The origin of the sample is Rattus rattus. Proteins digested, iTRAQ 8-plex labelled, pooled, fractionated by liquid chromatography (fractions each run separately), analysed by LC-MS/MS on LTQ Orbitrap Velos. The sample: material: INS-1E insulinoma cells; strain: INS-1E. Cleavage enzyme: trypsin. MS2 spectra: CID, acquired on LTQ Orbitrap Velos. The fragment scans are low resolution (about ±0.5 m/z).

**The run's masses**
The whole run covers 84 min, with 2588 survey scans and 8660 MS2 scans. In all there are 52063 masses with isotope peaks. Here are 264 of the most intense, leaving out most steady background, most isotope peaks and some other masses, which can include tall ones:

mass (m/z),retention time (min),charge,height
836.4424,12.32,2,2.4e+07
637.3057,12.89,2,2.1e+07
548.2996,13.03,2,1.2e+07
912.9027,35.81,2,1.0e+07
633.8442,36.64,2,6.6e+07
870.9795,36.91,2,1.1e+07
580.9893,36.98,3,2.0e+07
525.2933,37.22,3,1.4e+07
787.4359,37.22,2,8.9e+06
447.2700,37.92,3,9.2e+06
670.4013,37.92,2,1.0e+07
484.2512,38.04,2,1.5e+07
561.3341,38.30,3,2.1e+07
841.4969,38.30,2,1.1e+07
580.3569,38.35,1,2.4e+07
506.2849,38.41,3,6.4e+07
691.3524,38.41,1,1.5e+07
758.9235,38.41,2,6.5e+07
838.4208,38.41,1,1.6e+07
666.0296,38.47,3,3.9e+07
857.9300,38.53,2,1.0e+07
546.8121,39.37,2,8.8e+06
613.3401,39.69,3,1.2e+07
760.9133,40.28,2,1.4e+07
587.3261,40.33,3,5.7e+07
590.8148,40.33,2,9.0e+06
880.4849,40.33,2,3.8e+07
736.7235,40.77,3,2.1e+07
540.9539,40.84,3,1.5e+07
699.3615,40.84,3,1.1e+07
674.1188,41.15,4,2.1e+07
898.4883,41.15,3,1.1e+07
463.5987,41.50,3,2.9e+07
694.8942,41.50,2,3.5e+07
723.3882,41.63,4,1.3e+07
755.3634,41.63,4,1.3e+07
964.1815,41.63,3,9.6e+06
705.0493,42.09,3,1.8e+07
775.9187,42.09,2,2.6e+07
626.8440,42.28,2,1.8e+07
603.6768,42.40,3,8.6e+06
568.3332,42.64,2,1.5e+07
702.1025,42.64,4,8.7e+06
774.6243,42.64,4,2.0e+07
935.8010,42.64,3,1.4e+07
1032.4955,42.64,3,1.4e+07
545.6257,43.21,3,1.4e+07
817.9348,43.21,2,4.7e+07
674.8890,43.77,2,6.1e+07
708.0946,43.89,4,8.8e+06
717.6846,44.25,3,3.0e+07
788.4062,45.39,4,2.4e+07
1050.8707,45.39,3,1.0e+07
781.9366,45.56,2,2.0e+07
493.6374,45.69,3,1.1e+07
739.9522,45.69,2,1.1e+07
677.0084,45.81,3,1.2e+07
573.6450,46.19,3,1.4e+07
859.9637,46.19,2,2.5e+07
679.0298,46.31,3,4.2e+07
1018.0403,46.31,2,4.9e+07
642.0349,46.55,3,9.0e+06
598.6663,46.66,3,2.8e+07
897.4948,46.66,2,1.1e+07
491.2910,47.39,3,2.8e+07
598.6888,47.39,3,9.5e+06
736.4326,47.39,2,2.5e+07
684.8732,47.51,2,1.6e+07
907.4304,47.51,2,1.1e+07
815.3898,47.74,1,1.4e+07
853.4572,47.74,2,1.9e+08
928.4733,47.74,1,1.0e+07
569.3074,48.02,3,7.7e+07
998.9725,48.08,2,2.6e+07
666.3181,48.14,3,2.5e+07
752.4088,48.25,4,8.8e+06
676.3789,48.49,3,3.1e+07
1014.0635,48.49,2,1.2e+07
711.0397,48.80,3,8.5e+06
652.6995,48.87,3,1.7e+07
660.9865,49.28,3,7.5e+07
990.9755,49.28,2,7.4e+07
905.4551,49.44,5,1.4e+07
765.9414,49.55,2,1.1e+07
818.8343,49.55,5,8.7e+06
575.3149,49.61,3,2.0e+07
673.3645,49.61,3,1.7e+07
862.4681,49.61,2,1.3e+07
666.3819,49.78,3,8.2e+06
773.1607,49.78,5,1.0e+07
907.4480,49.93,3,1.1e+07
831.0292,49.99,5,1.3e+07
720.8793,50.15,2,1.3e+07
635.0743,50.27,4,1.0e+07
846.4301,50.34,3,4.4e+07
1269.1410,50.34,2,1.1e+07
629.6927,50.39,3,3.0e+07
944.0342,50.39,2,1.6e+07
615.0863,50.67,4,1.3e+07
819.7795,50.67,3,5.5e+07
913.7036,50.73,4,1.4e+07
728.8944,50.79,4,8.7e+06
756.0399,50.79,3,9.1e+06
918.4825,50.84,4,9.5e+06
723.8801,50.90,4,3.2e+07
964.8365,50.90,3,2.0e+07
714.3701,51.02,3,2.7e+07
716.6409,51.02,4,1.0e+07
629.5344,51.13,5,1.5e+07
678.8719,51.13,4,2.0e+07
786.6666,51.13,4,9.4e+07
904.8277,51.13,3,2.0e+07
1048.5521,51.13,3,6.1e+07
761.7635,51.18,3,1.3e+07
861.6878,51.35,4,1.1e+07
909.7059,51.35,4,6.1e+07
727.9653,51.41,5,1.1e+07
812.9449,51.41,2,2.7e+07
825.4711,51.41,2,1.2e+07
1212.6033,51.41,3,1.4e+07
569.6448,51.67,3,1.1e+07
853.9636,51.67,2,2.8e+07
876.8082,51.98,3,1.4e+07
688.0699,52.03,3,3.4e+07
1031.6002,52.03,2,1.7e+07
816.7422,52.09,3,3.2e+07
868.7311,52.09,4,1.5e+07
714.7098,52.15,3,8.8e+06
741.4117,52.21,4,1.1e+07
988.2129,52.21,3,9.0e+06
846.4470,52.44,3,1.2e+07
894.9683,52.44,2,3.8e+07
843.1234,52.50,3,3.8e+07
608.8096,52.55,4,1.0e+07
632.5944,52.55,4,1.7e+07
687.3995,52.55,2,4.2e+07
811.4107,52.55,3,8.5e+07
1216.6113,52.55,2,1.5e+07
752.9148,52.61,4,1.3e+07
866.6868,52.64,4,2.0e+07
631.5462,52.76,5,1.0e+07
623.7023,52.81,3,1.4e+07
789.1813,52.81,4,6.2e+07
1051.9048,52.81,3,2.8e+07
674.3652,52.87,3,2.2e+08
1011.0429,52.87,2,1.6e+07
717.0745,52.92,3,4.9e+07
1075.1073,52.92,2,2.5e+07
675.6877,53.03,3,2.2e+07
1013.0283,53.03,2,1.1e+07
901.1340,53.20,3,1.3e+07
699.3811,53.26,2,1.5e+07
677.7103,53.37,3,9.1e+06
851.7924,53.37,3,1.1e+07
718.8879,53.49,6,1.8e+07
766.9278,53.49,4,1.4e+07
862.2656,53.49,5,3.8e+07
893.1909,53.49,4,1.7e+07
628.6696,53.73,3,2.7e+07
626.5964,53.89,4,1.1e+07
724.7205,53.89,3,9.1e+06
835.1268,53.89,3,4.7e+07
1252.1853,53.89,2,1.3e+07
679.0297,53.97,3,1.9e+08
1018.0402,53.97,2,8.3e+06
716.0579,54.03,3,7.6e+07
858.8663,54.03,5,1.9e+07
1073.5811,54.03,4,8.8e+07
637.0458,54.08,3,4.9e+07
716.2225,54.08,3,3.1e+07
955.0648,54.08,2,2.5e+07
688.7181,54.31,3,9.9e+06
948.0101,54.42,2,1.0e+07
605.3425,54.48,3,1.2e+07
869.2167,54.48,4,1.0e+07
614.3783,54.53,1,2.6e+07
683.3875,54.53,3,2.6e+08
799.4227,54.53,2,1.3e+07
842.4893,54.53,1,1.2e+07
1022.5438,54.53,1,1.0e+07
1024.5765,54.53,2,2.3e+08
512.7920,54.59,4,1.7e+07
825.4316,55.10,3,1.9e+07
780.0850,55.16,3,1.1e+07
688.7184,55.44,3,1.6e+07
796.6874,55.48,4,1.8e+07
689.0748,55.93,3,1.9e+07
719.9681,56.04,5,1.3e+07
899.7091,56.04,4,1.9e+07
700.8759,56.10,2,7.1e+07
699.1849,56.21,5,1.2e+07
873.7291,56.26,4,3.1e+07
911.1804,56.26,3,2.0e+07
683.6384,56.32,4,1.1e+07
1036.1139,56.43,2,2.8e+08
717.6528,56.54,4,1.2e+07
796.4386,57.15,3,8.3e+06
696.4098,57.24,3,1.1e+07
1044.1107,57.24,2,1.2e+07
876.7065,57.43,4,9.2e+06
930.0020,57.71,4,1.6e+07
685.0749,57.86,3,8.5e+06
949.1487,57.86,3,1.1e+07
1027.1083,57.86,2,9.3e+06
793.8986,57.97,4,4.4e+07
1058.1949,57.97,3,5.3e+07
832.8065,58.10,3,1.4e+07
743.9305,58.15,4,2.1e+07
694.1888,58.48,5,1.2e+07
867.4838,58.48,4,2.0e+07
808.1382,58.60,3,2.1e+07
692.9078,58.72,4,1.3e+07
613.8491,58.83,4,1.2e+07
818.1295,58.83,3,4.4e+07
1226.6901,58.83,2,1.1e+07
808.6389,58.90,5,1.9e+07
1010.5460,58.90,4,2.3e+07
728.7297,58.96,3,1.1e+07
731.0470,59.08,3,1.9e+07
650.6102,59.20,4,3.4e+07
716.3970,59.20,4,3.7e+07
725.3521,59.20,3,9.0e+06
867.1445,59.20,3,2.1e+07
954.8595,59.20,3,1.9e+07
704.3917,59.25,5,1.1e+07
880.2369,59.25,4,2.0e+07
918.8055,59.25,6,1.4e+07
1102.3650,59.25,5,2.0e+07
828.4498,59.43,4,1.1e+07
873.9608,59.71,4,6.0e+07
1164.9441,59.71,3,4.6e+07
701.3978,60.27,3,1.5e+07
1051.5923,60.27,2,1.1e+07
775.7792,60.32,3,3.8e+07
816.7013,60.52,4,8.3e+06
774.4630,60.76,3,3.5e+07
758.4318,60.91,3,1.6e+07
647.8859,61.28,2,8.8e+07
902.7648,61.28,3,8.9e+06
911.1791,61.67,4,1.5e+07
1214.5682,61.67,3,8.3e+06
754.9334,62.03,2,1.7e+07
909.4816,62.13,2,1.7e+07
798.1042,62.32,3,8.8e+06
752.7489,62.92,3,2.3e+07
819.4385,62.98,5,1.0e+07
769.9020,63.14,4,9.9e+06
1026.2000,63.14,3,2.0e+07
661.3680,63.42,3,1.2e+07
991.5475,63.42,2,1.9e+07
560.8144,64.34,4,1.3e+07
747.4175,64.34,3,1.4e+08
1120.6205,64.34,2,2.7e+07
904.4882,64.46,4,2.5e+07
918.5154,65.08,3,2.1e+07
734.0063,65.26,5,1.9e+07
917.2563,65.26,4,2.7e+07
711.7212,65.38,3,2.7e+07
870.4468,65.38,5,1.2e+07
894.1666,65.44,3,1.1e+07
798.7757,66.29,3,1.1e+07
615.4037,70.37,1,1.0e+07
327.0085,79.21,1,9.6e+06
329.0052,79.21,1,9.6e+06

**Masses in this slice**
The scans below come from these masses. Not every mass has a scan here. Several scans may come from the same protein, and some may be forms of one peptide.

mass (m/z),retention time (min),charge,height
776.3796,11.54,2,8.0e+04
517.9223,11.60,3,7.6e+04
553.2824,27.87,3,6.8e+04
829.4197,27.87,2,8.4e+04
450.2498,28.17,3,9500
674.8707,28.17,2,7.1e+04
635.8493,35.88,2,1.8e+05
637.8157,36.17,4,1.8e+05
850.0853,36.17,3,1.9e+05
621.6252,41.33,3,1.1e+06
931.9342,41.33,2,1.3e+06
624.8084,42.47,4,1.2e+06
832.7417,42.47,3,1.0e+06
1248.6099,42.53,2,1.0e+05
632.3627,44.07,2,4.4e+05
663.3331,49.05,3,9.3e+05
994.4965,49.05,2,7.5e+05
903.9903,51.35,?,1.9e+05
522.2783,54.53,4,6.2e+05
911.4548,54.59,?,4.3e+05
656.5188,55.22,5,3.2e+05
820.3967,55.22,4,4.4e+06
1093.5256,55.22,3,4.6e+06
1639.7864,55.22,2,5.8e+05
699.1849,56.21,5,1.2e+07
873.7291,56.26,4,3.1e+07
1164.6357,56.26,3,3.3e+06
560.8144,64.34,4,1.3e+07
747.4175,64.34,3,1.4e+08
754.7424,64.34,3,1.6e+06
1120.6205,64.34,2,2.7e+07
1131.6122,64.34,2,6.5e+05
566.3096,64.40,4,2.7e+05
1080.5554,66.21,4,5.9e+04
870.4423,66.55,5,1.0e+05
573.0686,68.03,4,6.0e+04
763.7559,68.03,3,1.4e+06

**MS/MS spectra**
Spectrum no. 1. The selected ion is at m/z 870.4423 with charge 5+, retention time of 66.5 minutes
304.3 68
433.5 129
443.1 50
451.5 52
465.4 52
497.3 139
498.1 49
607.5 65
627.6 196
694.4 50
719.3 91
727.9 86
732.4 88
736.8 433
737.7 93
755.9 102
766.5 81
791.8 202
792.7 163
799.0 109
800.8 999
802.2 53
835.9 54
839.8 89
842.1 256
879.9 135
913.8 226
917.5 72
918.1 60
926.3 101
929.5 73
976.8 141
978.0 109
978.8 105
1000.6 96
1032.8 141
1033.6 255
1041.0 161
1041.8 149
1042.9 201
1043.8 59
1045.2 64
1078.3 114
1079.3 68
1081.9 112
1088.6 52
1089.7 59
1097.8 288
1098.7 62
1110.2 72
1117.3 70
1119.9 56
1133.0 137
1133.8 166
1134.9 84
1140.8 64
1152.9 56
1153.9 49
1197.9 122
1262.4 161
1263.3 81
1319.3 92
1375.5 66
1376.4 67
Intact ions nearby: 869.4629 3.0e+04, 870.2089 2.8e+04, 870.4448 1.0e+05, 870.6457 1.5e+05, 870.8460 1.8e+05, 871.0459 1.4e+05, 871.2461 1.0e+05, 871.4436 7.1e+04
Peptide call: (+304.21)-DAM(+15.99)QYASESK(+304.21)DTELAEELLQW(+31.99)FLQEEK(+304.21)R (strong)
Assigned peaks: {"y_2": 607.5, "y_2++": 304.3, "y_4++": 433.5, "y_5++": 497.3, "y_7++": 627.6, "y_9++": 800.8, "y_11++": 913.8, "y_14++": 1078.3, "y_20+++": 1045.2, "y_23+++": 1140.8, "b_4": 766.5, "b_5": 929.5, "b_6": 1000.6, "b_11++": 926.3, "b_12++": 976.8, "b_13++": 1041.0, "b_14++": 1097.8, "b_15++": 1133.0, "b_16++": 1197.9, "b_17++": 1262.4, "b_19++": 1375.5, "y_6-NH3": 1089.7, "y_14+++ or y_3-NH3": 719.3, "y_8++ or y_3": 736.8}

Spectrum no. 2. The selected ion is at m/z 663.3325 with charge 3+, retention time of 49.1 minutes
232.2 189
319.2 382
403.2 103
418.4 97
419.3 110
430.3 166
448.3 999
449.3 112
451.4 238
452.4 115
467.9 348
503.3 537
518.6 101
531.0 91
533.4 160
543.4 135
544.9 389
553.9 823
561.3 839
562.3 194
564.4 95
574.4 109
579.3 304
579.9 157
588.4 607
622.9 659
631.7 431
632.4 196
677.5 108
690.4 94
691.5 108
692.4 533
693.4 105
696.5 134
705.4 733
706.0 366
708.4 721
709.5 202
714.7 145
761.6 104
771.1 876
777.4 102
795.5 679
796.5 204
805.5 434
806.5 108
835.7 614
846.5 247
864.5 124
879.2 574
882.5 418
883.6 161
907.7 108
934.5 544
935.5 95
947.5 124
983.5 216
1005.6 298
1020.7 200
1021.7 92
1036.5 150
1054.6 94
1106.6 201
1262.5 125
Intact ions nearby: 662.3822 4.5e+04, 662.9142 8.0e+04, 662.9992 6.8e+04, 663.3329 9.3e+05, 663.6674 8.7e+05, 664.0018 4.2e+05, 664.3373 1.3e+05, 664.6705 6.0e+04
Peptide call: (+304.21)-NSGELEATSSFLESGR (very strong)
Assigned peaks: {"y_2": 232.2, "y_3": 319.2, "y_4": 448.3, "y_5": 561.3, "y_6": 708.4, "y_7": 795.5, "y_8": 882.5, "y_9": 983.5, "y_10": 1054.6, "b_1": 419.3, "b_4": 692.4, "b_5": 805.5, "b_6": 934.5, "b_7": 1005.6, "b_8": 1106.6, "b_8++": 553.9, "b_11++": 714.7, "b_12++": 771.1, "b_13++": 835.7, "b_14++": 879.2, "b_15++": 907.7, "y_4-H2O": 430.3, "y_5-H2O": 543.4, "y_6-H2O": 690.4, "y_8-H2O": 864.5, "b_8-H2O++": 544.9, "b_9-H2O++": 588.4, "b_11-H2O++": 705.4, "y_4 isotope": 449.3, "y_5 isotope": 562.3, "b_4 isotope": 693.4, "y_6 isotope": 709.5, "y_7 isotope": 796.5, "b_5 isotope": 806.5, "y_8 isotope": 883.6, "b_6 isotope": 935.5}

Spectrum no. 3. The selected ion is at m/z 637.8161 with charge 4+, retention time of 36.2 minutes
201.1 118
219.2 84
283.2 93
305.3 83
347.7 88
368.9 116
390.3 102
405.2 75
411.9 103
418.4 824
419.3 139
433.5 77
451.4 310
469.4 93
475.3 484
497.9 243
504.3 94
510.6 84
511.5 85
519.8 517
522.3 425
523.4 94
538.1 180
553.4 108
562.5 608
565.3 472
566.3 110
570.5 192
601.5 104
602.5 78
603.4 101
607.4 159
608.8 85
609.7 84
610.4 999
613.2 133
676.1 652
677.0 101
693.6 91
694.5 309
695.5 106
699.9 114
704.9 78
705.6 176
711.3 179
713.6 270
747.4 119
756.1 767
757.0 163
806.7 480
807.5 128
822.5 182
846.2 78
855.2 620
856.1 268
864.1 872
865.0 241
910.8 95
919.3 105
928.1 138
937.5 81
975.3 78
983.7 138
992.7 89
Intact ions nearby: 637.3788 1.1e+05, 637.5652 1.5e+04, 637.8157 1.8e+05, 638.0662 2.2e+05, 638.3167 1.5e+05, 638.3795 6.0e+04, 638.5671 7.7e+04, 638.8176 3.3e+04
Peptide call: (+304.21)-LM(+15.99)EQDTC(+57.02)NLEEEERK(+304.21) (very strong)
Assigned peaks: {"y_1": 451.4, "y_2": 607.4, "y_3++": 368.9, "y_5++": 497.9, "y_6++": 562.5, "y_8++": 676.1, "y_9++": 756.1, "y_10++": 806.7, "y_11++": 864.1, "y_12++": 928.1, "y_13++": 992.7, "b_1": 418.4, "b_2": 565.3, "b_3": 694.5, "b_4": 822.5, "b_5": 937.5, "b_6++": 519.8, "b_9++": 713.6, "a_1": 390.3, "b_1 isotope": 419.3, "b_2 isotope": 566.3, "b_3 isotope": 695.5}

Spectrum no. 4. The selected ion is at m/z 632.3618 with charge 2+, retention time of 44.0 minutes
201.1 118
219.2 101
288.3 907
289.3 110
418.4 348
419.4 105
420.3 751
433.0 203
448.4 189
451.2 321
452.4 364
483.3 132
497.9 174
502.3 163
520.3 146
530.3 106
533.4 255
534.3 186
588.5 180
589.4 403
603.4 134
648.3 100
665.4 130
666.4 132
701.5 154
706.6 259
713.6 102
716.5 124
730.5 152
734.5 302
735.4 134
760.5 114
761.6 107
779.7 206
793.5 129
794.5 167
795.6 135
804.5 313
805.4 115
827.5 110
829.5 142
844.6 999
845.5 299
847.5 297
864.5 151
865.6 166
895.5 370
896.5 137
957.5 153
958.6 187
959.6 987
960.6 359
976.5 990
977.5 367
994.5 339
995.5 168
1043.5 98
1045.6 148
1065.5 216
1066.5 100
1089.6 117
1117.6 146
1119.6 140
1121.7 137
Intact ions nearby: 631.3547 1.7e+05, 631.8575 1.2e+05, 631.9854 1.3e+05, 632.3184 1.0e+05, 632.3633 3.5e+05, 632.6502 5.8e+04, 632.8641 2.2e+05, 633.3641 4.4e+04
Peptide call: (+304.21)-DNSILEIR (very strong)
Assigned peaks: {"y_2": 288.3, "y_4": 530.3, "y_6": 730.5, "y_7": 844.6, "b_1": 420.3, "b_2": 534.3, "b_4": 734.5, "b_5": 847.5, "b_6": 976.5, "b_7": 1089.6, "y_7-NH3": 827.5, "b_3-H2O": 603.4, "b_4-H2O": 716.5, "b_5-H2O": 829.5, "b_6-H2O": 958.6, "b_6-NH3": 959.6, "b_4 isotope": 735.4, "y_7 isotope": 845.5, "b_6-NH3 isotope": 960.6, "b_6 isotope": 977.5}

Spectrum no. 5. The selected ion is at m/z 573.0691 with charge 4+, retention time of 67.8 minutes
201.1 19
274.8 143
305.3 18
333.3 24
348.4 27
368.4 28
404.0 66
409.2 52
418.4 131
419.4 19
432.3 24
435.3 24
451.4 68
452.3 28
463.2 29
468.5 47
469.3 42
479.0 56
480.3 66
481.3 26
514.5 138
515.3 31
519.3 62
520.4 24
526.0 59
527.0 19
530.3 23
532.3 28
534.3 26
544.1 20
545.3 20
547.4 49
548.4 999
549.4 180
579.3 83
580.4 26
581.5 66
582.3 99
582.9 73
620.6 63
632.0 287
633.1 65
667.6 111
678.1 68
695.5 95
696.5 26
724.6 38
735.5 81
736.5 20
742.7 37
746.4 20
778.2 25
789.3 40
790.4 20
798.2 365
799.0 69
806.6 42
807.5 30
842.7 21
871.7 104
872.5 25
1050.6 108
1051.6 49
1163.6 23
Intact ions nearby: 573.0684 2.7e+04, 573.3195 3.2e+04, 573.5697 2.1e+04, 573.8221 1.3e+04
Peptide call: (+304.21)-ITSEAEDLVANFFPK(+304.21) (very strong)
Assigned peaks: {"y_1": 451.4, "y_2": 548.4, "y_2++": 274.8, "y_3": 695.5, "y_3++": 348.4, "y_5++": 479.0, "y_6++": 514.5, "y_8++": 620.6, "y_9++": 678.1, "b_1": 418.4, "b_2": 519.3, "b_4": 735.5, "b_5": 806.6, "b_7": 1050.6, "b_7++": 526.0, "b_8": 1163.6, "b_8++": 582.3, "b_9++": 632.0, "b_10++": 667.6, "b_12++": 798.2, "b_13++": 871.7, "b_1 isotope": 419.4, "y_1 isotope": 452.3, "b_2 isotope": 520.4, "y_2 isotope": 549.4, "y_3 isotope": 696.5, "b_4 isotope": 736.5, "b_7 isotope": 1051.6}

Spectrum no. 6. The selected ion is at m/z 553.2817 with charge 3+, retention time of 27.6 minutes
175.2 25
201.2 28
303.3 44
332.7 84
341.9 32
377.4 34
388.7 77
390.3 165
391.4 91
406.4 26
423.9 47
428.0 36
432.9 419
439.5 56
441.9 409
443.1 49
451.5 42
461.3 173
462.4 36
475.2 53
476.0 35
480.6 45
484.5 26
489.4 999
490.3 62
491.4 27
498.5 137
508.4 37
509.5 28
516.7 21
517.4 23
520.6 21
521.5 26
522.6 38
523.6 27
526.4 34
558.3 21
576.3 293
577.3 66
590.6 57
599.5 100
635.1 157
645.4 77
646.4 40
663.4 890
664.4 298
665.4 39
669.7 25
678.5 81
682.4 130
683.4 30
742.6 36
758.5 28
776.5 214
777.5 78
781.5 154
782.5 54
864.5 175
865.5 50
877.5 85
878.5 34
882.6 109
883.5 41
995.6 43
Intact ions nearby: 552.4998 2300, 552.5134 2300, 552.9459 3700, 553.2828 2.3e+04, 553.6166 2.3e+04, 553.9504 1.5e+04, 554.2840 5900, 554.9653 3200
Peptide call: (+304.21)-TEM(+15.99)VTISDASQR (very strong)
Assigned peaks: {"y_1": 175.2, "y_2": 303.3, "y_3": 390.3, "y_4": 461.3, "y_5": 576.3, "y_6": 663.4, "y_7": 776.5, "y_8": 877.5, "y_8++": 439.5, "b_1": 406.4, "b_3": 682.4, "b_4": 781.5, "b_5": 882.6, "b_5++": 441.9, "b_6": 995.6, "b_6++": 498.5, "b_8++": 599.5, "b_9++": 635.1, "b_10++": 678.5, "b_11++": 742.6, "y_5-H2O": 558.3, "y_6-H2O": 645.4, "y_7-H2O": 758.5, "b_2-H2O": 517.4, "b_5-H2O": 864.5, "y_4 isotope": 462.4, "y_5 isotope": 577.3, "b_3 isotope": 683.4, "y_7 isotope": 777.5, "b_4 isotope": 782.5, "b_5-H2O isotope": 865.5, "y_8 isotope": 878.5, "b_5 isotope": 883.5}

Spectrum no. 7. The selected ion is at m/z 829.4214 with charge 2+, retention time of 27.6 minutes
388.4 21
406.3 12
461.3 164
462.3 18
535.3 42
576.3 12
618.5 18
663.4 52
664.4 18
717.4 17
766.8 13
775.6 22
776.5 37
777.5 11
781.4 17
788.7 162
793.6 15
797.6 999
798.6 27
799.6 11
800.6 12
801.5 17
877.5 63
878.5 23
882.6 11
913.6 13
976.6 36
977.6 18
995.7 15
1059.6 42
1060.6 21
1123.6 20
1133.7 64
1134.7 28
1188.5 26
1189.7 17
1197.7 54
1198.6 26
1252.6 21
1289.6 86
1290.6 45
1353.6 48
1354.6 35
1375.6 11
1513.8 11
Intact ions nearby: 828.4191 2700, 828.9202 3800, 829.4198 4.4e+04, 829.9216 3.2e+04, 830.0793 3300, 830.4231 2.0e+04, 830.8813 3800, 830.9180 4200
The same neutral mass as scan 6, at another charge and at about the same time. Recurring here: that scan's b_1, b_4, b_5, y_4, y_6, y_7 and y_8.
Peptide call: (+304.21)-TEM(+15.99)VTISDASQR (very strong)
Assigned peaks: {"y_4": 461.3, "y_6": 663.4, "y_7": 776.5, "y_8": 877.5, "y_9": 976.6, "y_10": 1123.6, "y_11": 1252.6, "b_1": 406.3, "b_2": 535.3, "b_4": 781.4, "b_5": 882.6, "b_8": 1197.7, "y_4 isotope": 462.3, "y_7 isotope": 777.5, "y_8 isotope": 878.5, "b_8 isotope": 1198.6}

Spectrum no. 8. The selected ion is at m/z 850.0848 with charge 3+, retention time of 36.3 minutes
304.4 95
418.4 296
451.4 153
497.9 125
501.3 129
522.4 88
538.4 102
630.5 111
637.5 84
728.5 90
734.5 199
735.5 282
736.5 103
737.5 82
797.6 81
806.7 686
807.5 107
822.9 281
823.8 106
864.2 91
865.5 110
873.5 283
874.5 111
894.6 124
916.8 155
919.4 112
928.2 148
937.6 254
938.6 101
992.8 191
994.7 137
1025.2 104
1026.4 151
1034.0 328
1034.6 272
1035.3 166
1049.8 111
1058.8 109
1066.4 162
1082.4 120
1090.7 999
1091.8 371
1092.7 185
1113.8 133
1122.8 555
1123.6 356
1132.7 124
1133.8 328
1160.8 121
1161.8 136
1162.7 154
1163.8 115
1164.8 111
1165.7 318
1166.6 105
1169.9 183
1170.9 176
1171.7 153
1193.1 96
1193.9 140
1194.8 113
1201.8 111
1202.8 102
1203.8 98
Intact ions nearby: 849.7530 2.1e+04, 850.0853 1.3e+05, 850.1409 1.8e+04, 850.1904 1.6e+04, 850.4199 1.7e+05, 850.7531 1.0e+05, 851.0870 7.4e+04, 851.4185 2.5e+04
Same neutral mass as scan 3, at another charge and at about the same time. Shared peaks include that scan's b_1, b_5, y_1, y_5++, y_10++, y_11++, y_12++ and y_13++.
Peptide call: (+304.21)-LM(+15.99)EQDTC(+57.02)NLEEEERK(+304.21) (very strong)
Assigned peaks: {"y_1": 451.4, "y_2++": 304.4, "y_3": 736.5, "y_4": 865.5, "y_5": 994.7, "y_5++": 497.9, "y_6": 1123.6, "y_10++": 806.7, "y_11++": 864.2, "y_12++": 928.2, "y_13++": 992.8, "y_14++": 1066.4, "b_1": 418.4, "b_5": 937.6, "b_14++": 1049.8, "b_5 isotope": 938.6}

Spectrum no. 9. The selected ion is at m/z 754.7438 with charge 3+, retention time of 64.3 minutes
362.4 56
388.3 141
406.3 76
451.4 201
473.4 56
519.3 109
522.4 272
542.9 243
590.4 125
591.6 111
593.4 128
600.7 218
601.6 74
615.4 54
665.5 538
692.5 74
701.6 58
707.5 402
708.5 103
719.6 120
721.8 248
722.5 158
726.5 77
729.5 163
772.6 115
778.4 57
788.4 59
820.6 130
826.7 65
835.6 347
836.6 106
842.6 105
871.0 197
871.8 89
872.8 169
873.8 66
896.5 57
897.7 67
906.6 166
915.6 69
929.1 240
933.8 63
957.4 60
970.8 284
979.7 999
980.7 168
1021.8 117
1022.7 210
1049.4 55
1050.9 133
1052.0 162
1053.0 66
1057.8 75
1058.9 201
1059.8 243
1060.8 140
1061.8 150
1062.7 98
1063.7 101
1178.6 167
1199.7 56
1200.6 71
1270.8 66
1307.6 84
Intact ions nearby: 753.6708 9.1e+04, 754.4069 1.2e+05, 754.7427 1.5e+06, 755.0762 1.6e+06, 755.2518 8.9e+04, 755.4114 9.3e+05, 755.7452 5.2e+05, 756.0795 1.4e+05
Peptide call: (+304.21)-TIAEC(+57.02)LADELINAAK(+304.21) plus a sodium ion in place of a proton (+21.982 Da), site not determined (strong)
Assigned peaks: {"y_1": 451.4, "y_2": 522.4, "y_3": 593.4, "y_4": 707.5, "y_5": 820.6, "y_6": 933.8, "y_8": 1199.7, "y_9": 1270.8, "y_10++": 692.5, "y_11++": 772.6, "y_13++": 872.8, "y_14++": 929.1, "b_1": 406.3, "b_2": 519.3, "b_3": 590.4, "b_4": 719.6, "b_7": 1063.7, "b_8": 1200.6, "b_9++": 665.5, "b_10++": 721.8, "b_11++": 778.4, "b_12++": 835.6, "b_13++": 871.0, "b_14++": 906.6, "y_6-H2O": 915.6, "b_12-H2O++": 826.7, "y_8++ or b_8++": 600.7, "y_4 isotope": 708.5}

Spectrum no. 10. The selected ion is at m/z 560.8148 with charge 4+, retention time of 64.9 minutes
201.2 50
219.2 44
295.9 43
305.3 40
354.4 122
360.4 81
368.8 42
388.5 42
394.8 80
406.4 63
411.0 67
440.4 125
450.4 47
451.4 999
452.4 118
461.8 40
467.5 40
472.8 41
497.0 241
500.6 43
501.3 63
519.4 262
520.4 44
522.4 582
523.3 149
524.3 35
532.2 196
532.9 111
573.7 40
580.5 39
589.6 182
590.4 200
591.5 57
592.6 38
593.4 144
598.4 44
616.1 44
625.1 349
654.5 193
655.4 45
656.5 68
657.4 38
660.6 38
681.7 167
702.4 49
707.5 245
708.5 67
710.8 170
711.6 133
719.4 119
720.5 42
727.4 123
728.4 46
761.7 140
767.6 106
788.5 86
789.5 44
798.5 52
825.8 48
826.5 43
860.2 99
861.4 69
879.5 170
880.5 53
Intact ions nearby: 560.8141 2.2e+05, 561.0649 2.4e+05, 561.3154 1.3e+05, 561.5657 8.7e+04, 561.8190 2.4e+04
Against scan 9, the neutral mass is about 21.98 Da lighter. Shared peaks include scan 9's b_1, b_2, b_3, b_4, y_1, y_2, y_3 and y_4. Shifted by that mass, divided by the ion's charge: that scan's b_9++ to 654.5, b_10++ to 710.8, b_11++ to 767.6, b_13++ to 860.2, y_10++ to 681.7.
Peptide call: (+304.21)-TIAEC(+57.02)LADELINAAK(+304.21) (very strong)
Assigned peaks: {"y_1": 451.4, "y_2": 522.4, "y_3": 593.4, "y_4": 707.5, "y_4++": 354.4, "y_8++": 589.6, "y_9++": 625.1, "y_10++": 681.7, "y_11++": 761.7, "b_1": 406.4, "b_2": 519.4, "b_3": 590.4, "b_4": 719.4, "b_5": 879.5, "b_5++": 440.4, "b_6++": 497.0, "b_9++": 654.5, "b_10++": 710.8, "b_11++": 767.6, "b_13++": 860.2, "b_2-H2O": 501.3, "y_7++ or b_7++": 532.2, "y_1 isotope": 452.4, "b_2 isotope": 520.4, "y_2 isotope": 523.3, "b_3 isotope": 591.5, "y_4 isotope": 708.5, "b_4 isotope": 720.5, "b_5 isotope": 880.5}

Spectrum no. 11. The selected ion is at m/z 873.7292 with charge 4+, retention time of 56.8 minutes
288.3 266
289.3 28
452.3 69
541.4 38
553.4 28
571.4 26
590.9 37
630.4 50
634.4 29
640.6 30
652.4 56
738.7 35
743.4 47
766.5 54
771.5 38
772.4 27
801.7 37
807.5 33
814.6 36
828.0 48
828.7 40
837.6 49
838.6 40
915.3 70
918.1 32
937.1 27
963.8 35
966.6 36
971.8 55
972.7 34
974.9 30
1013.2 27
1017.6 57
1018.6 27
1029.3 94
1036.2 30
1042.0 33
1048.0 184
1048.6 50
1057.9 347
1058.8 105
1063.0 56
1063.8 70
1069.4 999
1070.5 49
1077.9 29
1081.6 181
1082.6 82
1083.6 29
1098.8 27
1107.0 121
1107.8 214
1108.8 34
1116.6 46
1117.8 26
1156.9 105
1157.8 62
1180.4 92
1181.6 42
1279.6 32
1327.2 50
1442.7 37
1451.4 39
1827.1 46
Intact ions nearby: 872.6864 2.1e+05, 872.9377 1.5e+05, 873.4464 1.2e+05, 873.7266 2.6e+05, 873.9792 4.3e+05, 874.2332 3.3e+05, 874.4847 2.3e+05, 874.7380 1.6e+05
Peptide call: (+304.21)-M(+15.99)SINAEDVVVGDLVEVK(+304.21)GGDRIPADLR (very strong)
Assigned peaks: {"y_2": 288.3, "y_5": 571.4, "y_14++": 915.3, "y_15++": 971.8, "y_16++": 1029.3, "y_17++": 1057.9, "y_19++": 1156.9, "b_1": 452.3, "b_3": 652.4, "b_4": 766.5, "b_5": 837.6, "b_6": 966.6, "b_7": 1081.6, "b_8": 1180.4, "b_9": 1279.6, "y_5-H2O": 553.4, "y_17-H2O++": 1048.6, "b_3-H2O": 634.4, "y_18++ or b_26+++": 1107.0, "b_7 isotope": 1082.6, "b_8 isotope": 1181.6}

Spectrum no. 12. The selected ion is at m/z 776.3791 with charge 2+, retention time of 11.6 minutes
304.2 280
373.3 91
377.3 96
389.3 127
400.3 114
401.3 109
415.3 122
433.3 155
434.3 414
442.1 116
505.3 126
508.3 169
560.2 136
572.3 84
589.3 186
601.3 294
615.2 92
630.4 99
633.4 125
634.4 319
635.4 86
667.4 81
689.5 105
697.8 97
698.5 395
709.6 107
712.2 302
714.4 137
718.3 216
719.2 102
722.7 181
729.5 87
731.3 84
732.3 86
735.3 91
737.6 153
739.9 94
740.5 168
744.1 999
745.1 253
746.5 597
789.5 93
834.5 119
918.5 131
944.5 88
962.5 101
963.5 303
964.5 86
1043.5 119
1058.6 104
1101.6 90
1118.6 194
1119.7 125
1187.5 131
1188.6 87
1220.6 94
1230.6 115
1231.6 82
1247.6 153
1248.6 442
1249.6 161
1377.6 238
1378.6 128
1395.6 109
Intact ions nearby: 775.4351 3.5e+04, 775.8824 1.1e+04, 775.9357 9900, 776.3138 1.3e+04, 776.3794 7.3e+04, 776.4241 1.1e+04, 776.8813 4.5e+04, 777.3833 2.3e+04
Peptide call: (+304.21)-EAEEAEREER (very strong)
Assigned peaks: {"y_2": 304.2, "y_3": 433.3, "y_4": 589.3, "y_5": 718.3, "y_6": 789.5, "y_7": 918.5, "y_9": 1118.6, "b_1": 434.3, "b_2": 505.3, "b_3": 634.4, "b_5": 834.5, "b_6": 963.5, "b_8": 1248.6, "b_9": 1377.6, "b_9++": 689.5, "y_3-H2O": 415.3, "y_4-NH3": 572.3, "b_7-H2O": 1101.6, "b_8-H2O": 1230.6, "a_8": 1220.6, "b_3 isotope": 635.4, "y_5 isotope": 719.2, "b_6 isotope": 964.5, "b_8 isotope": 1249.6, "b_9 isotope": 1378.6}

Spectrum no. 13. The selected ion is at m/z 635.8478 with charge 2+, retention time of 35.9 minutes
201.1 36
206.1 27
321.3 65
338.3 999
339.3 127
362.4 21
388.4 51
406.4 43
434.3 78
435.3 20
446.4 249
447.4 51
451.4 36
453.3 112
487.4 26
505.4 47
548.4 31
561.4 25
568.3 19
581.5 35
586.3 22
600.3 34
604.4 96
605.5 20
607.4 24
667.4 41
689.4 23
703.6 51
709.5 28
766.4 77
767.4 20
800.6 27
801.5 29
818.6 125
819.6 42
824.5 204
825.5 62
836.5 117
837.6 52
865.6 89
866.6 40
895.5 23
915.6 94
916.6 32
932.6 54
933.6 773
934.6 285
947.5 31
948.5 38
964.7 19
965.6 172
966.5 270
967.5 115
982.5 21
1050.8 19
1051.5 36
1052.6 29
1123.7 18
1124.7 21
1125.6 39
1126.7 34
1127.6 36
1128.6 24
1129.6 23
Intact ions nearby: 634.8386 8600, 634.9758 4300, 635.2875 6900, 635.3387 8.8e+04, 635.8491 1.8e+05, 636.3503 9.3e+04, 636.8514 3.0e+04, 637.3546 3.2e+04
Peptide call: (+304.21)-TVVVDDYR (very strong)
Assigned peaks: {"y_2": 338.3, "y_3": 453.3, "y_4": 568.3, "y_5": 667.4, "y_6": 766.4, "y_7": 865.6, "b_1": 406.4, "b_2": 505.4, "b_3": 604.4, "b_4": 703.6, "b_5": 818.6, "b_6": 933.6, "y_2-NH3": 321.3, "b_2-H2O": 487.4, "b_5-H2O": 800.6, "b_6-H2O": 915.6, "b_3 isotope": 605.5, "y_6 isotope": 767.4, "b_5 isotope": 819.6, "y_7 isotope": 866.6, "b_6-H2O isotope": 916.6, "b_6 isotope": 934.6}

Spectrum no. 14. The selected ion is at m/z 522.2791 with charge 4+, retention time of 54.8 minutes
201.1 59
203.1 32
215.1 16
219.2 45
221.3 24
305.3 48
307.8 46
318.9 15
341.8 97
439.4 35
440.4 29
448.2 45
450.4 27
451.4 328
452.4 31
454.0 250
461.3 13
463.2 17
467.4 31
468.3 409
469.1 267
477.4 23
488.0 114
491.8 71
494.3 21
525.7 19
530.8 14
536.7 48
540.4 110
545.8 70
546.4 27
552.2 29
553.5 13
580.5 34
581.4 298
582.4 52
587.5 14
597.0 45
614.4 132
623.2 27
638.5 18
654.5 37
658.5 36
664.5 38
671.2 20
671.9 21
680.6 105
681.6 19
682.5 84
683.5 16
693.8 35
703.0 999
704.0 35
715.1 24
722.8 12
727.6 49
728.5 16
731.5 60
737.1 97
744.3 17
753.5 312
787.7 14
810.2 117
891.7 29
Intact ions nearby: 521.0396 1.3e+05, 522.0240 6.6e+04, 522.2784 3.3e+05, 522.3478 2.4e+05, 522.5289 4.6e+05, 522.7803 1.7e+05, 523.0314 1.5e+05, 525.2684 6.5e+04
Peptide call: (+304.21)-YLC(+57.02)LC(+57.02)YPPTYK(+304.21) (weak)
Assigned peaks: {"y_1": 451.4, "y_2": 614.4, "y_9++": 753.5, "y_10++": 810.2, "b_1": 468.3, "b_2": 581.4, "b_9++": 737.1, "y_1 isotope": 452.4, "b_2 isotope": 582.4}

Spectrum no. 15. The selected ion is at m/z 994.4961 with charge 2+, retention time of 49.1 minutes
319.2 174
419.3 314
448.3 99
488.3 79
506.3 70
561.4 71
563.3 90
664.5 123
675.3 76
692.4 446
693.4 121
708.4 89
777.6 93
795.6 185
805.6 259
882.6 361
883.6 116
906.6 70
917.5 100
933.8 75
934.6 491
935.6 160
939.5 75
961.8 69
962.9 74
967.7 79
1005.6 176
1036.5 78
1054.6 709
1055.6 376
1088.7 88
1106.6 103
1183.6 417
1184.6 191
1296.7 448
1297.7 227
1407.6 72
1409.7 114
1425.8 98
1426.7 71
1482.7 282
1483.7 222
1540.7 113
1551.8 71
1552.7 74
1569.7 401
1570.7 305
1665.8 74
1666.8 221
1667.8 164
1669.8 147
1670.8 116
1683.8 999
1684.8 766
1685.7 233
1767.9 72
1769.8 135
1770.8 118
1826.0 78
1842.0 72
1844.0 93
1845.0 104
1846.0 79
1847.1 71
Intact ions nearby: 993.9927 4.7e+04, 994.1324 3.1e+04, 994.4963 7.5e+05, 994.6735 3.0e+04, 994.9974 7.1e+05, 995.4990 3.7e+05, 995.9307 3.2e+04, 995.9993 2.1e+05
Same neutral mass as scan 2, in a different charge state and at about the same time. Recurring here: scan 2's b_8, y_3, y_4, y_5, y_6, y_7, y_8 and y_10.
Peptide call: (+304.21)-NSGELEATSSFLESGR (very strong)
Assigned peaks: {"y_3": 319.2, "y_4": 448.3, "y_5": 561.4, "y_6": 708.4, "y_7": 795.6, "y_8": 882.6, "y_10": 1054.6, "y_11": 1183.6, "y_12": 1296.7, "y_13": 1425.8, "y_14": 1482.7, "y_15": 1569.7, "b_1": 419.3, "b_2": 506.3, "b_3": 563.3, "b_4": 692.4, "b_5": 805.6, "b_6": 934.6, "b_7": 1005.6, "b_8": 1106.6, "b_12": 1540.7, "b_13": 1669.8, "y_10-H2O": 1036.5, "y_13-H2O": 1407.6, "y_15-H2O": 1551.8, "y_15-NH3": 1552.7, "b_2-H2O": 488.3, "b_4-NH3": 675.3, "b_6-NH3": 917.5, "b_8-H2O": 1088.7, "b_11-H2O": 1409.7, "a_4": 664.5, "a_6": 906.6, "a_5 or y_7-H2O": 777.6, "b_4 isotope": 693.4, "y_8 isotope": 883.6, "b_6 isotope": 935.6, "y_10 isotope": 1055.6, "y_11 isotope": 1184.6, "y_12 isotope": 1297.7, "y_13 isotope": 1426.7, "y_14 isotope": 1483.7, "y_15 isotope": 1570.7, "b_13 isotope": 1670.8}

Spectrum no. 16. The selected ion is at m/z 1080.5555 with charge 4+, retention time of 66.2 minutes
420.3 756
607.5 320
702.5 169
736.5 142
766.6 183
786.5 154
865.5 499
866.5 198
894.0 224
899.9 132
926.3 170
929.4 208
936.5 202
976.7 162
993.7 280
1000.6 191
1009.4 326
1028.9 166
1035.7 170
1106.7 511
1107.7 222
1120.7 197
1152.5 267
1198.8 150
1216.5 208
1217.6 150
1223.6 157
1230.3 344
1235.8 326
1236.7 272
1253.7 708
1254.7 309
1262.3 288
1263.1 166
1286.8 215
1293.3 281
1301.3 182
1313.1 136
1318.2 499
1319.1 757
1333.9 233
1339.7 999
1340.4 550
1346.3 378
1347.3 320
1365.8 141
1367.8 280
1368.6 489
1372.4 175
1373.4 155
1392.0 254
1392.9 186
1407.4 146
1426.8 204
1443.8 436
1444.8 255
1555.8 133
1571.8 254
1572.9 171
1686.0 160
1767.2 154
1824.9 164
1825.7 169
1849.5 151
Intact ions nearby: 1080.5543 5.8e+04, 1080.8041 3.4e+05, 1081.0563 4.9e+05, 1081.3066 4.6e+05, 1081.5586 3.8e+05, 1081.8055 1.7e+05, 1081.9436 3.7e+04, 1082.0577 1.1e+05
Peptide call: (+304.21)-DAM(+15.99)QYASESK(+304.21)DTELAEELLQWFLQEEK(+304.21)R at M+3 (weak) or (+304.21)-DAM(+15.99)QYASESK(+304.21)DTELAEELLQ(+0.98)WFLQEEK(+304.21)R at M+2 (very weak)
Assigned peaks for the leading candidate: {"y_2": 607.5, "y_3": 736.5, "y_4": 865.5, "y_5": 993.7, "y_6": 1106.7, "y_7": 1253.7, "b_1": 420.3, "b_5": 929.4, "b_6": 1000.6, "b_8": 1216.5, "b_11++": 926.3, "b_17++": 1262.3, "b_18++": 1319.1, "y_7-H2O": 1235.8, "y_24-H2O++": 1767.2, "b_12++ or y_5-NH3": 976.7, "y_4 isotope": 866.5, "y_6 isotope": 1107.7, "b_8 isotope": 1217.6, "y_7 isotope": 1254.7}

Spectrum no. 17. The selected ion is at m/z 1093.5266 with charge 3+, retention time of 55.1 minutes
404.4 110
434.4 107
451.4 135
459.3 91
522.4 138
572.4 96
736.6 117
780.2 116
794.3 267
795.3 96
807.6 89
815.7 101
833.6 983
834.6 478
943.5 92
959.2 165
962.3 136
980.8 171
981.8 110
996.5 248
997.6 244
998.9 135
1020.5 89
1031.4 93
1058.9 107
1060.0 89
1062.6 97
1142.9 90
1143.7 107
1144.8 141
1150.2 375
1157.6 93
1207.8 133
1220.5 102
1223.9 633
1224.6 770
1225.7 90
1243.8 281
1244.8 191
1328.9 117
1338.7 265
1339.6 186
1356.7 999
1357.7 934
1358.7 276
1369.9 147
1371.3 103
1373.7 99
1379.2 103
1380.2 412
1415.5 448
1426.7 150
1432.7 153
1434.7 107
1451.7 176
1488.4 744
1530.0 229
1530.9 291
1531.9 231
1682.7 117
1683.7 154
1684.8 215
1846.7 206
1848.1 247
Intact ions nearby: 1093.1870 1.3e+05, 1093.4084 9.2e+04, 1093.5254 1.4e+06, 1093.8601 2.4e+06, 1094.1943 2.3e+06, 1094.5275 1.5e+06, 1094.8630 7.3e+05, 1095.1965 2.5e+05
Peptide call: (+304.21)-VLYC(+57.02)GVC(+57.02)SLPTEYC(+57.02)EYM(+15.99)PDVAK(+304.21) (very strong)
Assigned peaks: {"y_1": 451.4, "y_2": 522.4, "y_4": 736.6, "y_5": 833.6, "y_6": 980.8, "y_7": 1143.7, "y_7++": 572.4, "y_9": 1432.7, "y_13++": 962.3, "y_18++": 1220.5, "b_1": 404.4, "b_6": 996.5, "b_8": 1243.8, "b_9": 1356.7, "b_12": 1683.7, "b_16++": 1150.2, "b_17++": 1223.9, "b_20++": 1379.2, "y_1-NH3": 434.4, "b_9-H2O": 1338.7, "y_5 isotope": 834.6, "y_6 isotope": 981.8, "b_8 isotope": 1244.8, "b_9-H2O isotope": 1339.6, "b_9 isotope": 1357.7}

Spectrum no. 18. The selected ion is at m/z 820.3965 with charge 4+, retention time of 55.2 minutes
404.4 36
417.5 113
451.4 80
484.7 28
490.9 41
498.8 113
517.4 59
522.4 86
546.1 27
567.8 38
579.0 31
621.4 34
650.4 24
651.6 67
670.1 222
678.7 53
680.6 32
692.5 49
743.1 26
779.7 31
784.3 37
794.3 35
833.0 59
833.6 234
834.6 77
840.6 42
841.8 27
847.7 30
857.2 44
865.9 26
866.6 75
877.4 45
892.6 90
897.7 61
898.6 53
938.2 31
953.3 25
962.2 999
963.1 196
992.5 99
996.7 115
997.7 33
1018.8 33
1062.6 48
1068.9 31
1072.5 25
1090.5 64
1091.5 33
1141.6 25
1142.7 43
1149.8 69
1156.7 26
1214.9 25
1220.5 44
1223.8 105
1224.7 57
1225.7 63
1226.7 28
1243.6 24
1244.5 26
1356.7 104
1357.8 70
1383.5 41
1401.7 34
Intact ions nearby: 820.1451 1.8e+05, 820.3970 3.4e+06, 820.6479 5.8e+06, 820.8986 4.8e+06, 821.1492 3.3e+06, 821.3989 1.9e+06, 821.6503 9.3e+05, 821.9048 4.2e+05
Same neutral mass as scan 17, at another charge and at about the same time. The peaks in common include scan 17's b_6, b_8, b_9, b_17++, y_1, y_2, y_5 and y_13++.
Peptide call: (+304.21)-VLYC(+57.02)GVC(+57.02)SLPTEYC(+57.02)EYM(+15.99)PDVAK(+304.21) (very strong)
Assigned peaks: {"y_1": 451.4, "y_2": 522.4, "y_3": 621.4, "y_5": 833.6, "y_5++": 417.5, "y_13++": 962.2, "b_1": 404.4, "b_2": 517.4, "b_3": 680.6, "b_4": 840.6, "b_5": 897.7, "b_6": 996.7, "b_6++": 498.8, "b_7": 1156.7, "b_8": 1243.6, "b_9": 1356.7, "b_17++": 1223.8, "b_8-H2O": 1225.7, "y_5 isotope": 834.6, "b_4 isotope": 841.8, "b_6 isotope": 997.7, "b_8-H2O isotope": 1226.7, "b_9 isotope": 1357.8}

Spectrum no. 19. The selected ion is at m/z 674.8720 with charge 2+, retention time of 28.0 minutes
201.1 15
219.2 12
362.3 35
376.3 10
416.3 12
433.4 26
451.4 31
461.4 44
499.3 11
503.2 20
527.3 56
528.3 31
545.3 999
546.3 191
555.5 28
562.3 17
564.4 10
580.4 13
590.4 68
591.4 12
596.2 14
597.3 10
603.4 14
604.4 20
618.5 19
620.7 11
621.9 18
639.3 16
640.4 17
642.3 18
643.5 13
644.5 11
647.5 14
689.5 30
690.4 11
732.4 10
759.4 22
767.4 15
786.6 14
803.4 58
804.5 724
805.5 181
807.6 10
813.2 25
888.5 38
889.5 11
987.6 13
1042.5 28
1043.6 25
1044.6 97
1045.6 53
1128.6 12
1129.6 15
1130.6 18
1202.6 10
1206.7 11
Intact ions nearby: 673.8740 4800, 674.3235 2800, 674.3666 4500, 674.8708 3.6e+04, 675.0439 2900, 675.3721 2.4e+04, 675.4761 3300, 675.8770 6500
Peptide call: (+304.21)-GVEVDPSVSR (very strong)
Assigned peaks: {"y_5": 545.3, "y_7": 759.4, "y_8": 888.5, "b_1": 362.3, "b_2": 461.4, "b_3": 590.4, "b_4": 689.5, "b_5": 804.5, "y_5-H2O": 527.3, "a_2": 433.4, "y_5 isotope": 546.3, "b_3 isotope": 591.4, "b_4 isotope": 690.4, "b_5 isotope": 805.5, "y_8 isotope": 889.5}

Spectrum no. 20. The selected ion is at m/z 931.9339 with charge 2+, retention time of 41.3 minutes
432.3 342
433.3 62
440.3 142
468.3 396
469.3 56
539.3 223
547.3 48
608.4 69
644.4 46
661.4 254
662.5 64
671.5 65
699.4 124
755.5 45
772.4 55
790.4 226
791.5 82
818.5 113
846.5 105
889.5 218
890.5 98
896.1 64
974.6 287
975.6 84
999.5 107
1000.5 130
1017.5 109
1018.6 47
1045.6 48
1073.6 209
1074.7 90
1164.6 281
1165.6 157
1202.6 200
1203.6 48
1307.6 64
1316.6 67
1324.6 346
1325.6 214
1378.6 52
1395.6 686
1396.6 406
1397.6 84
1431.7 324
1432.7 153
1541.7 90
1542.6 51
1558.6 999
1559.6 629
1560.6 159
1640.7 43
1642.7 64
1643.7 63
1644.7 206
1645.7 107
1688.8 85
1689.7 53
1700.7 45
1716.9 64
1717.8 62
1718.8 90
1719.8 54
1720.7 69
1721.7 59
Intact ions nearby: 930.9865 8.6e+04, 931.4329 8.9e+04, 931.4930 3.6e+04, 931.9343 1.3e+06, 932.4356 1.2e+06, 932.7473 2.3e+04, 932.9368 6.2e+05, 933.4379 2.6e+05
Peptide call: (+304.21)-YAC(+57.02)FQVENDQER (very strong)
Assigned peaks: {"y_3": 432.3, "y_4": 547.3, "y_5": 661.4, "y_6": 790.4, "y_7": 889.5, "y_8": 1017.5, "y_9": 1164.6, "y_10": 1324.6, "y_11": 1395.6, "b_1": 468.3, "b_2": 539.3, "b_3": 699.4, "b_4": 846.5, "b_5": 974.6, "b_6": 1073.6, "b_7": 1202.6, "b_8": 1316.6, "b_9": 1431.7, "b_11": 1688.8, "y_5-NH3": 644.4, "y_6-H2O": 772.4, "y_8-H2O": 999.5, "y_8-NH3": 1000.5, "y_10-NH3": 1307.6, "y_11-NH3": 1378.6, "b_10-H2O": 1541.7, "a_1": 440.3, "a_3": 671.5, "a_4": 818.5, "a_6": 1045.6, "y_3 isotope": 433.3, "b_1 isotope": 469.3, "y_5 isotope": 662.5, "y_6 isotope": 791.5, "y_7 isotope": 890.5, "b_5 isotope": 975.6, "y_8 isotope": 1018.6, "b_6 isotope": 1074.7, "y_9 isotope": 1165.6, "b_7 isotope": 1203.6, "y_10 isotope": 1325.6, "y_11 isotope": 1396.6, "b_9 isotope": 1432.7, "b_11 isotope": 1689.7}

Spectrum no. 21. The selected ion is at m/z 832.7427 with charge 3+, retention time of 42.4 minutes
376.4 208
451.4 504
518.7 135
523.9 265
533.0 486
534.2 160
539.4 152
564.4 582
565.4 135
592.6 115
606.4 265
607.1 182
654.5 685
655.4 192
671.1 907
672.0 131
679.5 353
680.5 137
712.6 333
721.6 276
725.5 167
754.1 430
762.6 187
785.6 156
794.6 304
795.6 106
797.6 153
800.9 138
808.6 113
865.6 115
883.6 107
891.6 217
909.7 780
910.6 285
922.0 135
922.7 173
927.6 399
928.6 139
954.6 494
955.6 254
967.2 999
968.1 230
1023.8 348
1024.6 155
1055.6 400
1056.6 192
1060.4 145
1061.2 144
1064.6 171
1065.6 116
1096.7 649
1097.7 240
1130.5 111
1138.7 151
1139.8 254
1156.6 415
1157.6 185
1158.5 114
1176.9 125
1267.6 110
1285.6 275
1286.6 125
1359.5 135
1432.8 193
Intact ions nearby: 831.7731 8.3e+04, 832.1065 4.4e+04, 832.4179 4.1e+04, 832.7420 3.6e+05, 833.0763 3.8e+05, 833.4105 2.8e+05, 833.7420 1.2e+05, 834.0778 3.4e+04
Peptide call: (+304.21)-AYDATTHFETTC(+57.02)DDIK(+304.21) (very strong)
Assigned peaks: {"y_1": 451.4, "y_2": 564.4, "y_3": 679.5, "y_4": 794.6, "y_5": 954.6, "y_6": 1055.6, "y_7": 1156.6, "y_8": 1285.6, "y_9": 1432.8, "y_10++": 785.6, "y_13++": 922.0, "y_15++": 1061.2, "b_1": 376.4, "b_2": 539.4, "b_3": 654.5, "b_4": 725.5, "b_6": 927.6, "b_7": 1064.6, "b_7++": 533.0, "b_8++": 606.4, "b_9++": 671.1, "b_10++": 721.6, "b_13++": 909.7, "b_14++": 967.2, "b_15++": 1023.8, "y_7-H2O": 1138.7, "b_5-H2O": 808.6, "b_10-H2O++": 712.6, "y_2 isotope": 565.4, "b_3 isotope": 655.4, "y_3 isotope": 680.5, "y_4 isotope": 795.6, "b_6 isotope": 928.6, "y_5 isotope": 955.6, "y_6 isotope": 1056.6, "b_7 isotope": 1065.6, "y_7 isotope": 1157.6, "y_8 isotope": 1286.6}

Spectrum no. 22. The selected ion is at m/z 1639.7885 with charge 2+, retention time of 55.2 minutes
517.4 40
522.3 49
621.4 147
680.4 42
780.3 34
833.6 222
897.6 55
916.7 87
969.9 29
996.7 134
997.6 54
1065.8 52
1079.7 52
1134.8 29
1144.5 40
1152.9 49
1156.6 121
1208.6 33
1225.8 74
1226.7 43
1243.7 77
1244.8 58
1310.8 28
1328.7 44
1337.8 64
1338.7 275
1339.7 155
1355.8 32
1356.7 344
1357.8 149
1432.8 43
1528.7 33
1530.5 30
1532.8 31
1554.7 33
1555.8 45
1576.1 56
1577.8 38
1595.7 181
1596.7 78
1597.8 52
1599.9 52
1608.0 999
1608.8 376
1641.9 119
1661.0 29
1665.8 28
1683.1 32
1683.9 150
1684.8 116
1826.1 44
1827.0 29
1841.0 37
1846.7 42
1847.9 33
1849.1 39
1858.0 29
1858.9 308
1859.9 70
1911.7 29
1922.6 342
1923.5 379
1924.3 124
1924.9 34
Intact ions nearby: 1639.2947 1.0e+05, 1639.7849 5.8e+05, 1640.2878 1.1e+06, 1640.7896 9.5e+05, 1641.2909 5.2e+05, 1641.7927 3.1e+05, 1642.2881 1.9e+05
Same neutral mass as scan 17, at another charge and at about the same time. Shared peaks include that scan's b_6, b_8, b_9, b_12, y_2, y_5 and y_9.
Peptide call: (+304.21)-VLYC(+57.02)GVC(+57.02)SLPTEYC(+57.02)EYM(+15.99)PDVAK(+304.21) (very strong)
Assigned peaks: {"y_2": 522.3, "y_3": 621.4, "y_5": 833.6, "y_9": 1432.8, "y_10": 1595.7, "y_12": 1826.1, "y_13": 1922.6, "b_2": 517.4, "b_3": 680.4, "b_5": 897.6, "b_6": 996.7, "b_7": 1156.6, "b_8": 1243.7, "b_9": 1356.7, "b_11": 1554.7, "b_12": 1683.9, "y_10-H2O": 1577.8, "b_8-H2O": 1225.8, "b_9-H2O": 1338.7, "b_12-H2O": 1665.8, "a_9": 1328.7, "b_6 isotope": 997.6, "b_8-H2O isotope": 1226.7, "b_8 isotope": 1244.8, "b_9-H2O isotope": 1339.7, "b_9 isotope": 1357.8, "y_10 isotope": 1596.7, "b_12 isotope": 1684.8, "y_12 isotope": 1827.0, "y_13 isotope": 1923.5}

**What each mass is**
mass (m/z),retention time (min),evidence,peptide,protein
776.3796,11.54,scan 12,(+304.21)-EAEEAEREER,Ddrgk1
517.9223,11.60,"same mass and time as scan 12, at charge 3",(+304.21)-EAEEAEREER,Ddrgk1
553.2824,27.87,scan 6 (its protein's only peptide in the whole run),(+304.21)-TEM(+15.99)VTISDASQR,Epb41l2 (rests on one peptide)
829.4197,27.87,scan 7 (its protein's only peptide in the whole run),(+304.21)-TEM(+15.99)VTISDASQR,Epb41l2 (rests on one peptide)
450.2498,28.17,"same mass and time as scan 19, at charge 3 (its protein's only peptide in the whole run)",(+304.21)-GVEVDPSVSR,Nphp1 (rests on one peptide)
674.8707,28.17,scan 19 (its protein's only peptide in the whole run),(+304.21)-GVEVDPSVSR,Nphp1 (rests on one peptide)
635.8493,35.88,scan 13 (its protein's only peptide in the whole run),(+304.21)-TVVVDDYR,Wdr55 (rests on one peptide)
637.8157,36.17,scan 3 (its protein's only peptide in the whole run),(+304.21)-LM(+15.99)EQDTC(+57.02)NLEEEERK(+304.21),Smc5 (rests on one peptide)
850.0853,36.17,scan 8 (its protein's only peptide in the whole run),(+304.21)-LM(+15.99)EQDTC(+57.02)NLEEEERK(+304.21),Smc5 (rests on one peptide)
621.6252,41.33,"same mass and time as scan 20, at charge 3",(+304.21)-YAC(+57.02)FQVENDQER,Sec24c
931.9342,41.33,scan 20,(+304.21)-YAC(+57.02)FQVENDQER,Sec24c
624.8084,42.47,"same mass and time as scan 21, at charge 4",(+304.21)-AYDATTHFETTC(+57.02)DDIK(+304.21),Gdi2
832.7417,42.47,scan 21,(+304.21)-AYDATTHFETTC(+57.02)DDIK(+304.21),Gdi2
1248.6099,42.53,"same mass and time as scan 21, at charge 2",(+304.21)-AYDATTHFETTC(+57.02)DDIK(+304.21),Gdi2
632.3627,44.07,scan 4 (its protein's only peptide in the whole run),(+304.21)-DNSILEIR,Flrt3 (rests on one peptide)
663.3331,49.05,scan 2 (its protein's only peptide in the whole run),(+304.21)-NSGELEATSSFLESGR,Terf2ip (rests on one peptide)
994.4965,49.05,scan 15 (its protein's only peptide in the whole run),(+304.21)-NSGELEATSSFLESGR,Terf2ip (rests on one peptide)
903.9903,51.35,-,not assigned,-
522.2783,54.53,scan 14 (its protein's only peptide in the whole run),(+304.21)-YLC(+57.02)LC(+57.02)YPPTYK(+304.21) (only a guess),"Cnr2, if the peptide is right (rests on one peptide)"
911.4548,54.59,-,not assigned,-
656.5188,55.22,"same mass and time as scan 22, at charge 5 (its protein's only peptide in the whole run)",(+304.21)-VLYC(+57.02)GVC(+57.02)SLPTEYC(+57.02)EYM(+15.99)PDVAK(+304.21),Denr (rests on one peptide)
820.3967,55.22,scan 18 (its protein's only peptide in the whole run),(+304.21)-VLYC(+57.02)GVC(+57.02)SLPTEYC(+57.02)EYM(+15.99)PDVAK(+304.21),Denr (rests on one peptide)
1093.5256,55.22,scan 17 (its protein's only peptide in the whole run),(+304.21)-VLYC(+57.02)GVC(+57.02)SLPTEYC(+57.02)EYM(+15.99)PDVAK(+304.21),Denr (rests on one peptide)
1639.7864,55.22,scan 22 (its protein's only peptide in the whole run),(+304.21)-VLYC(+57.02)GVC(+57.02)SLPTEYC(+57.02)EYM(+15.99)PDVAK(+304.21),Denr (rests on one peptide)
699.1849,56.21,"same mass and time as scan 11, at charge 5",(+304.21)-M(+15.99)SINAEDVVVGDLVEVK(+304.21)GGDRIPADLR,Atp1a1
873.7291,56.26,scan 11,(+304.21)-M(+15.99)SINAEDVVVGDLVEVK(+304.21)GGDRIPADLR,Atp1a1
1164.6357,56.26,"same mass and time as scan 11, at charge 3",(+304.21)-M(+15.99)SINAEDVVVGDLVEVK(+304.21)GGDRIPADLR,Atp1a1
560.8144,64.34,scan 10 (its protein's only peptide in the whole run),(+304.21)-TIAEC(+57.02)LADELINAAK(+304.21),Rps5 (rests on one peptide)
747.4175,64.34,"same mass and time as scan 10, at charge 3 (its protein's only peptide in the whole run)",(+304.21)-TIAEC(+57.02)LADELINAAK(+304.21),Rps5 (rests on one peptide)
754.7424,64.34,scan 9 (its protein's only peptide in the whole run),(+304.21)-TIAEC(+57.02)LADELINAAK(+304.21) with a sodium ion in place of a proton (+21.982 Da) (unlocalised),Rps5 (rests on one peptide)
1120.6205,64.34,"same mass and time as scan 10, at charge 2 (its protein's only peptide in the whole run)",(+304.21)-TIAEC(+57.02)LADELINAAK(+304.21),Rps5 (rests on one peptide)
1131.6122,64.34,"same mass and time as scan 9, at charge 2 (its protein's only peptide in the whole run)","(+304.21)-TIAEC(+57.02)LADELINAAK(+304.21), carrying a sodium ion in place of a proton (+21.982 Da) at an undetermined site",Rps5 (rests on one peptide)
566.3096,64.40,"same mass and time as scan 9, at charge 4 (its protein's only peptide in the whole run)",(+304.21)-TIAEC(+57.02)LADELINAAK(+304.21) with a sodium ion in place of a proton (+21.982 Da); the site is not settled,Rps5 (rests on one peptide)
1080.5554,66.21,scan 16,(+304.21)-DAM(+15.99)QYASESK(+304.21)DTELAEELLQWFLQEEK(+304.21)R at M+3 (uncertain),Cltc
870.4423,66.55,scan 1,(+304.21)-DAM(+15.99)QYASESK(+304.21)DTELAEELLQW(+31.99)FLQEEK(+304.21)R,Cltc
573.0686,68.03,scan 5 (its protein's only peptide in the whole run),(+304.21)-ITSEAEDLVANFFPK(+304.21),Psme3 (rests on one peptide)
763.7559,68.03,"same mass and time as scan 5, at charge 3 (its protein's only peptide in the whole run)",(+304.21)-ITSEAEDLVANFFPK(+304.21),Psme3 (rests on one peptide)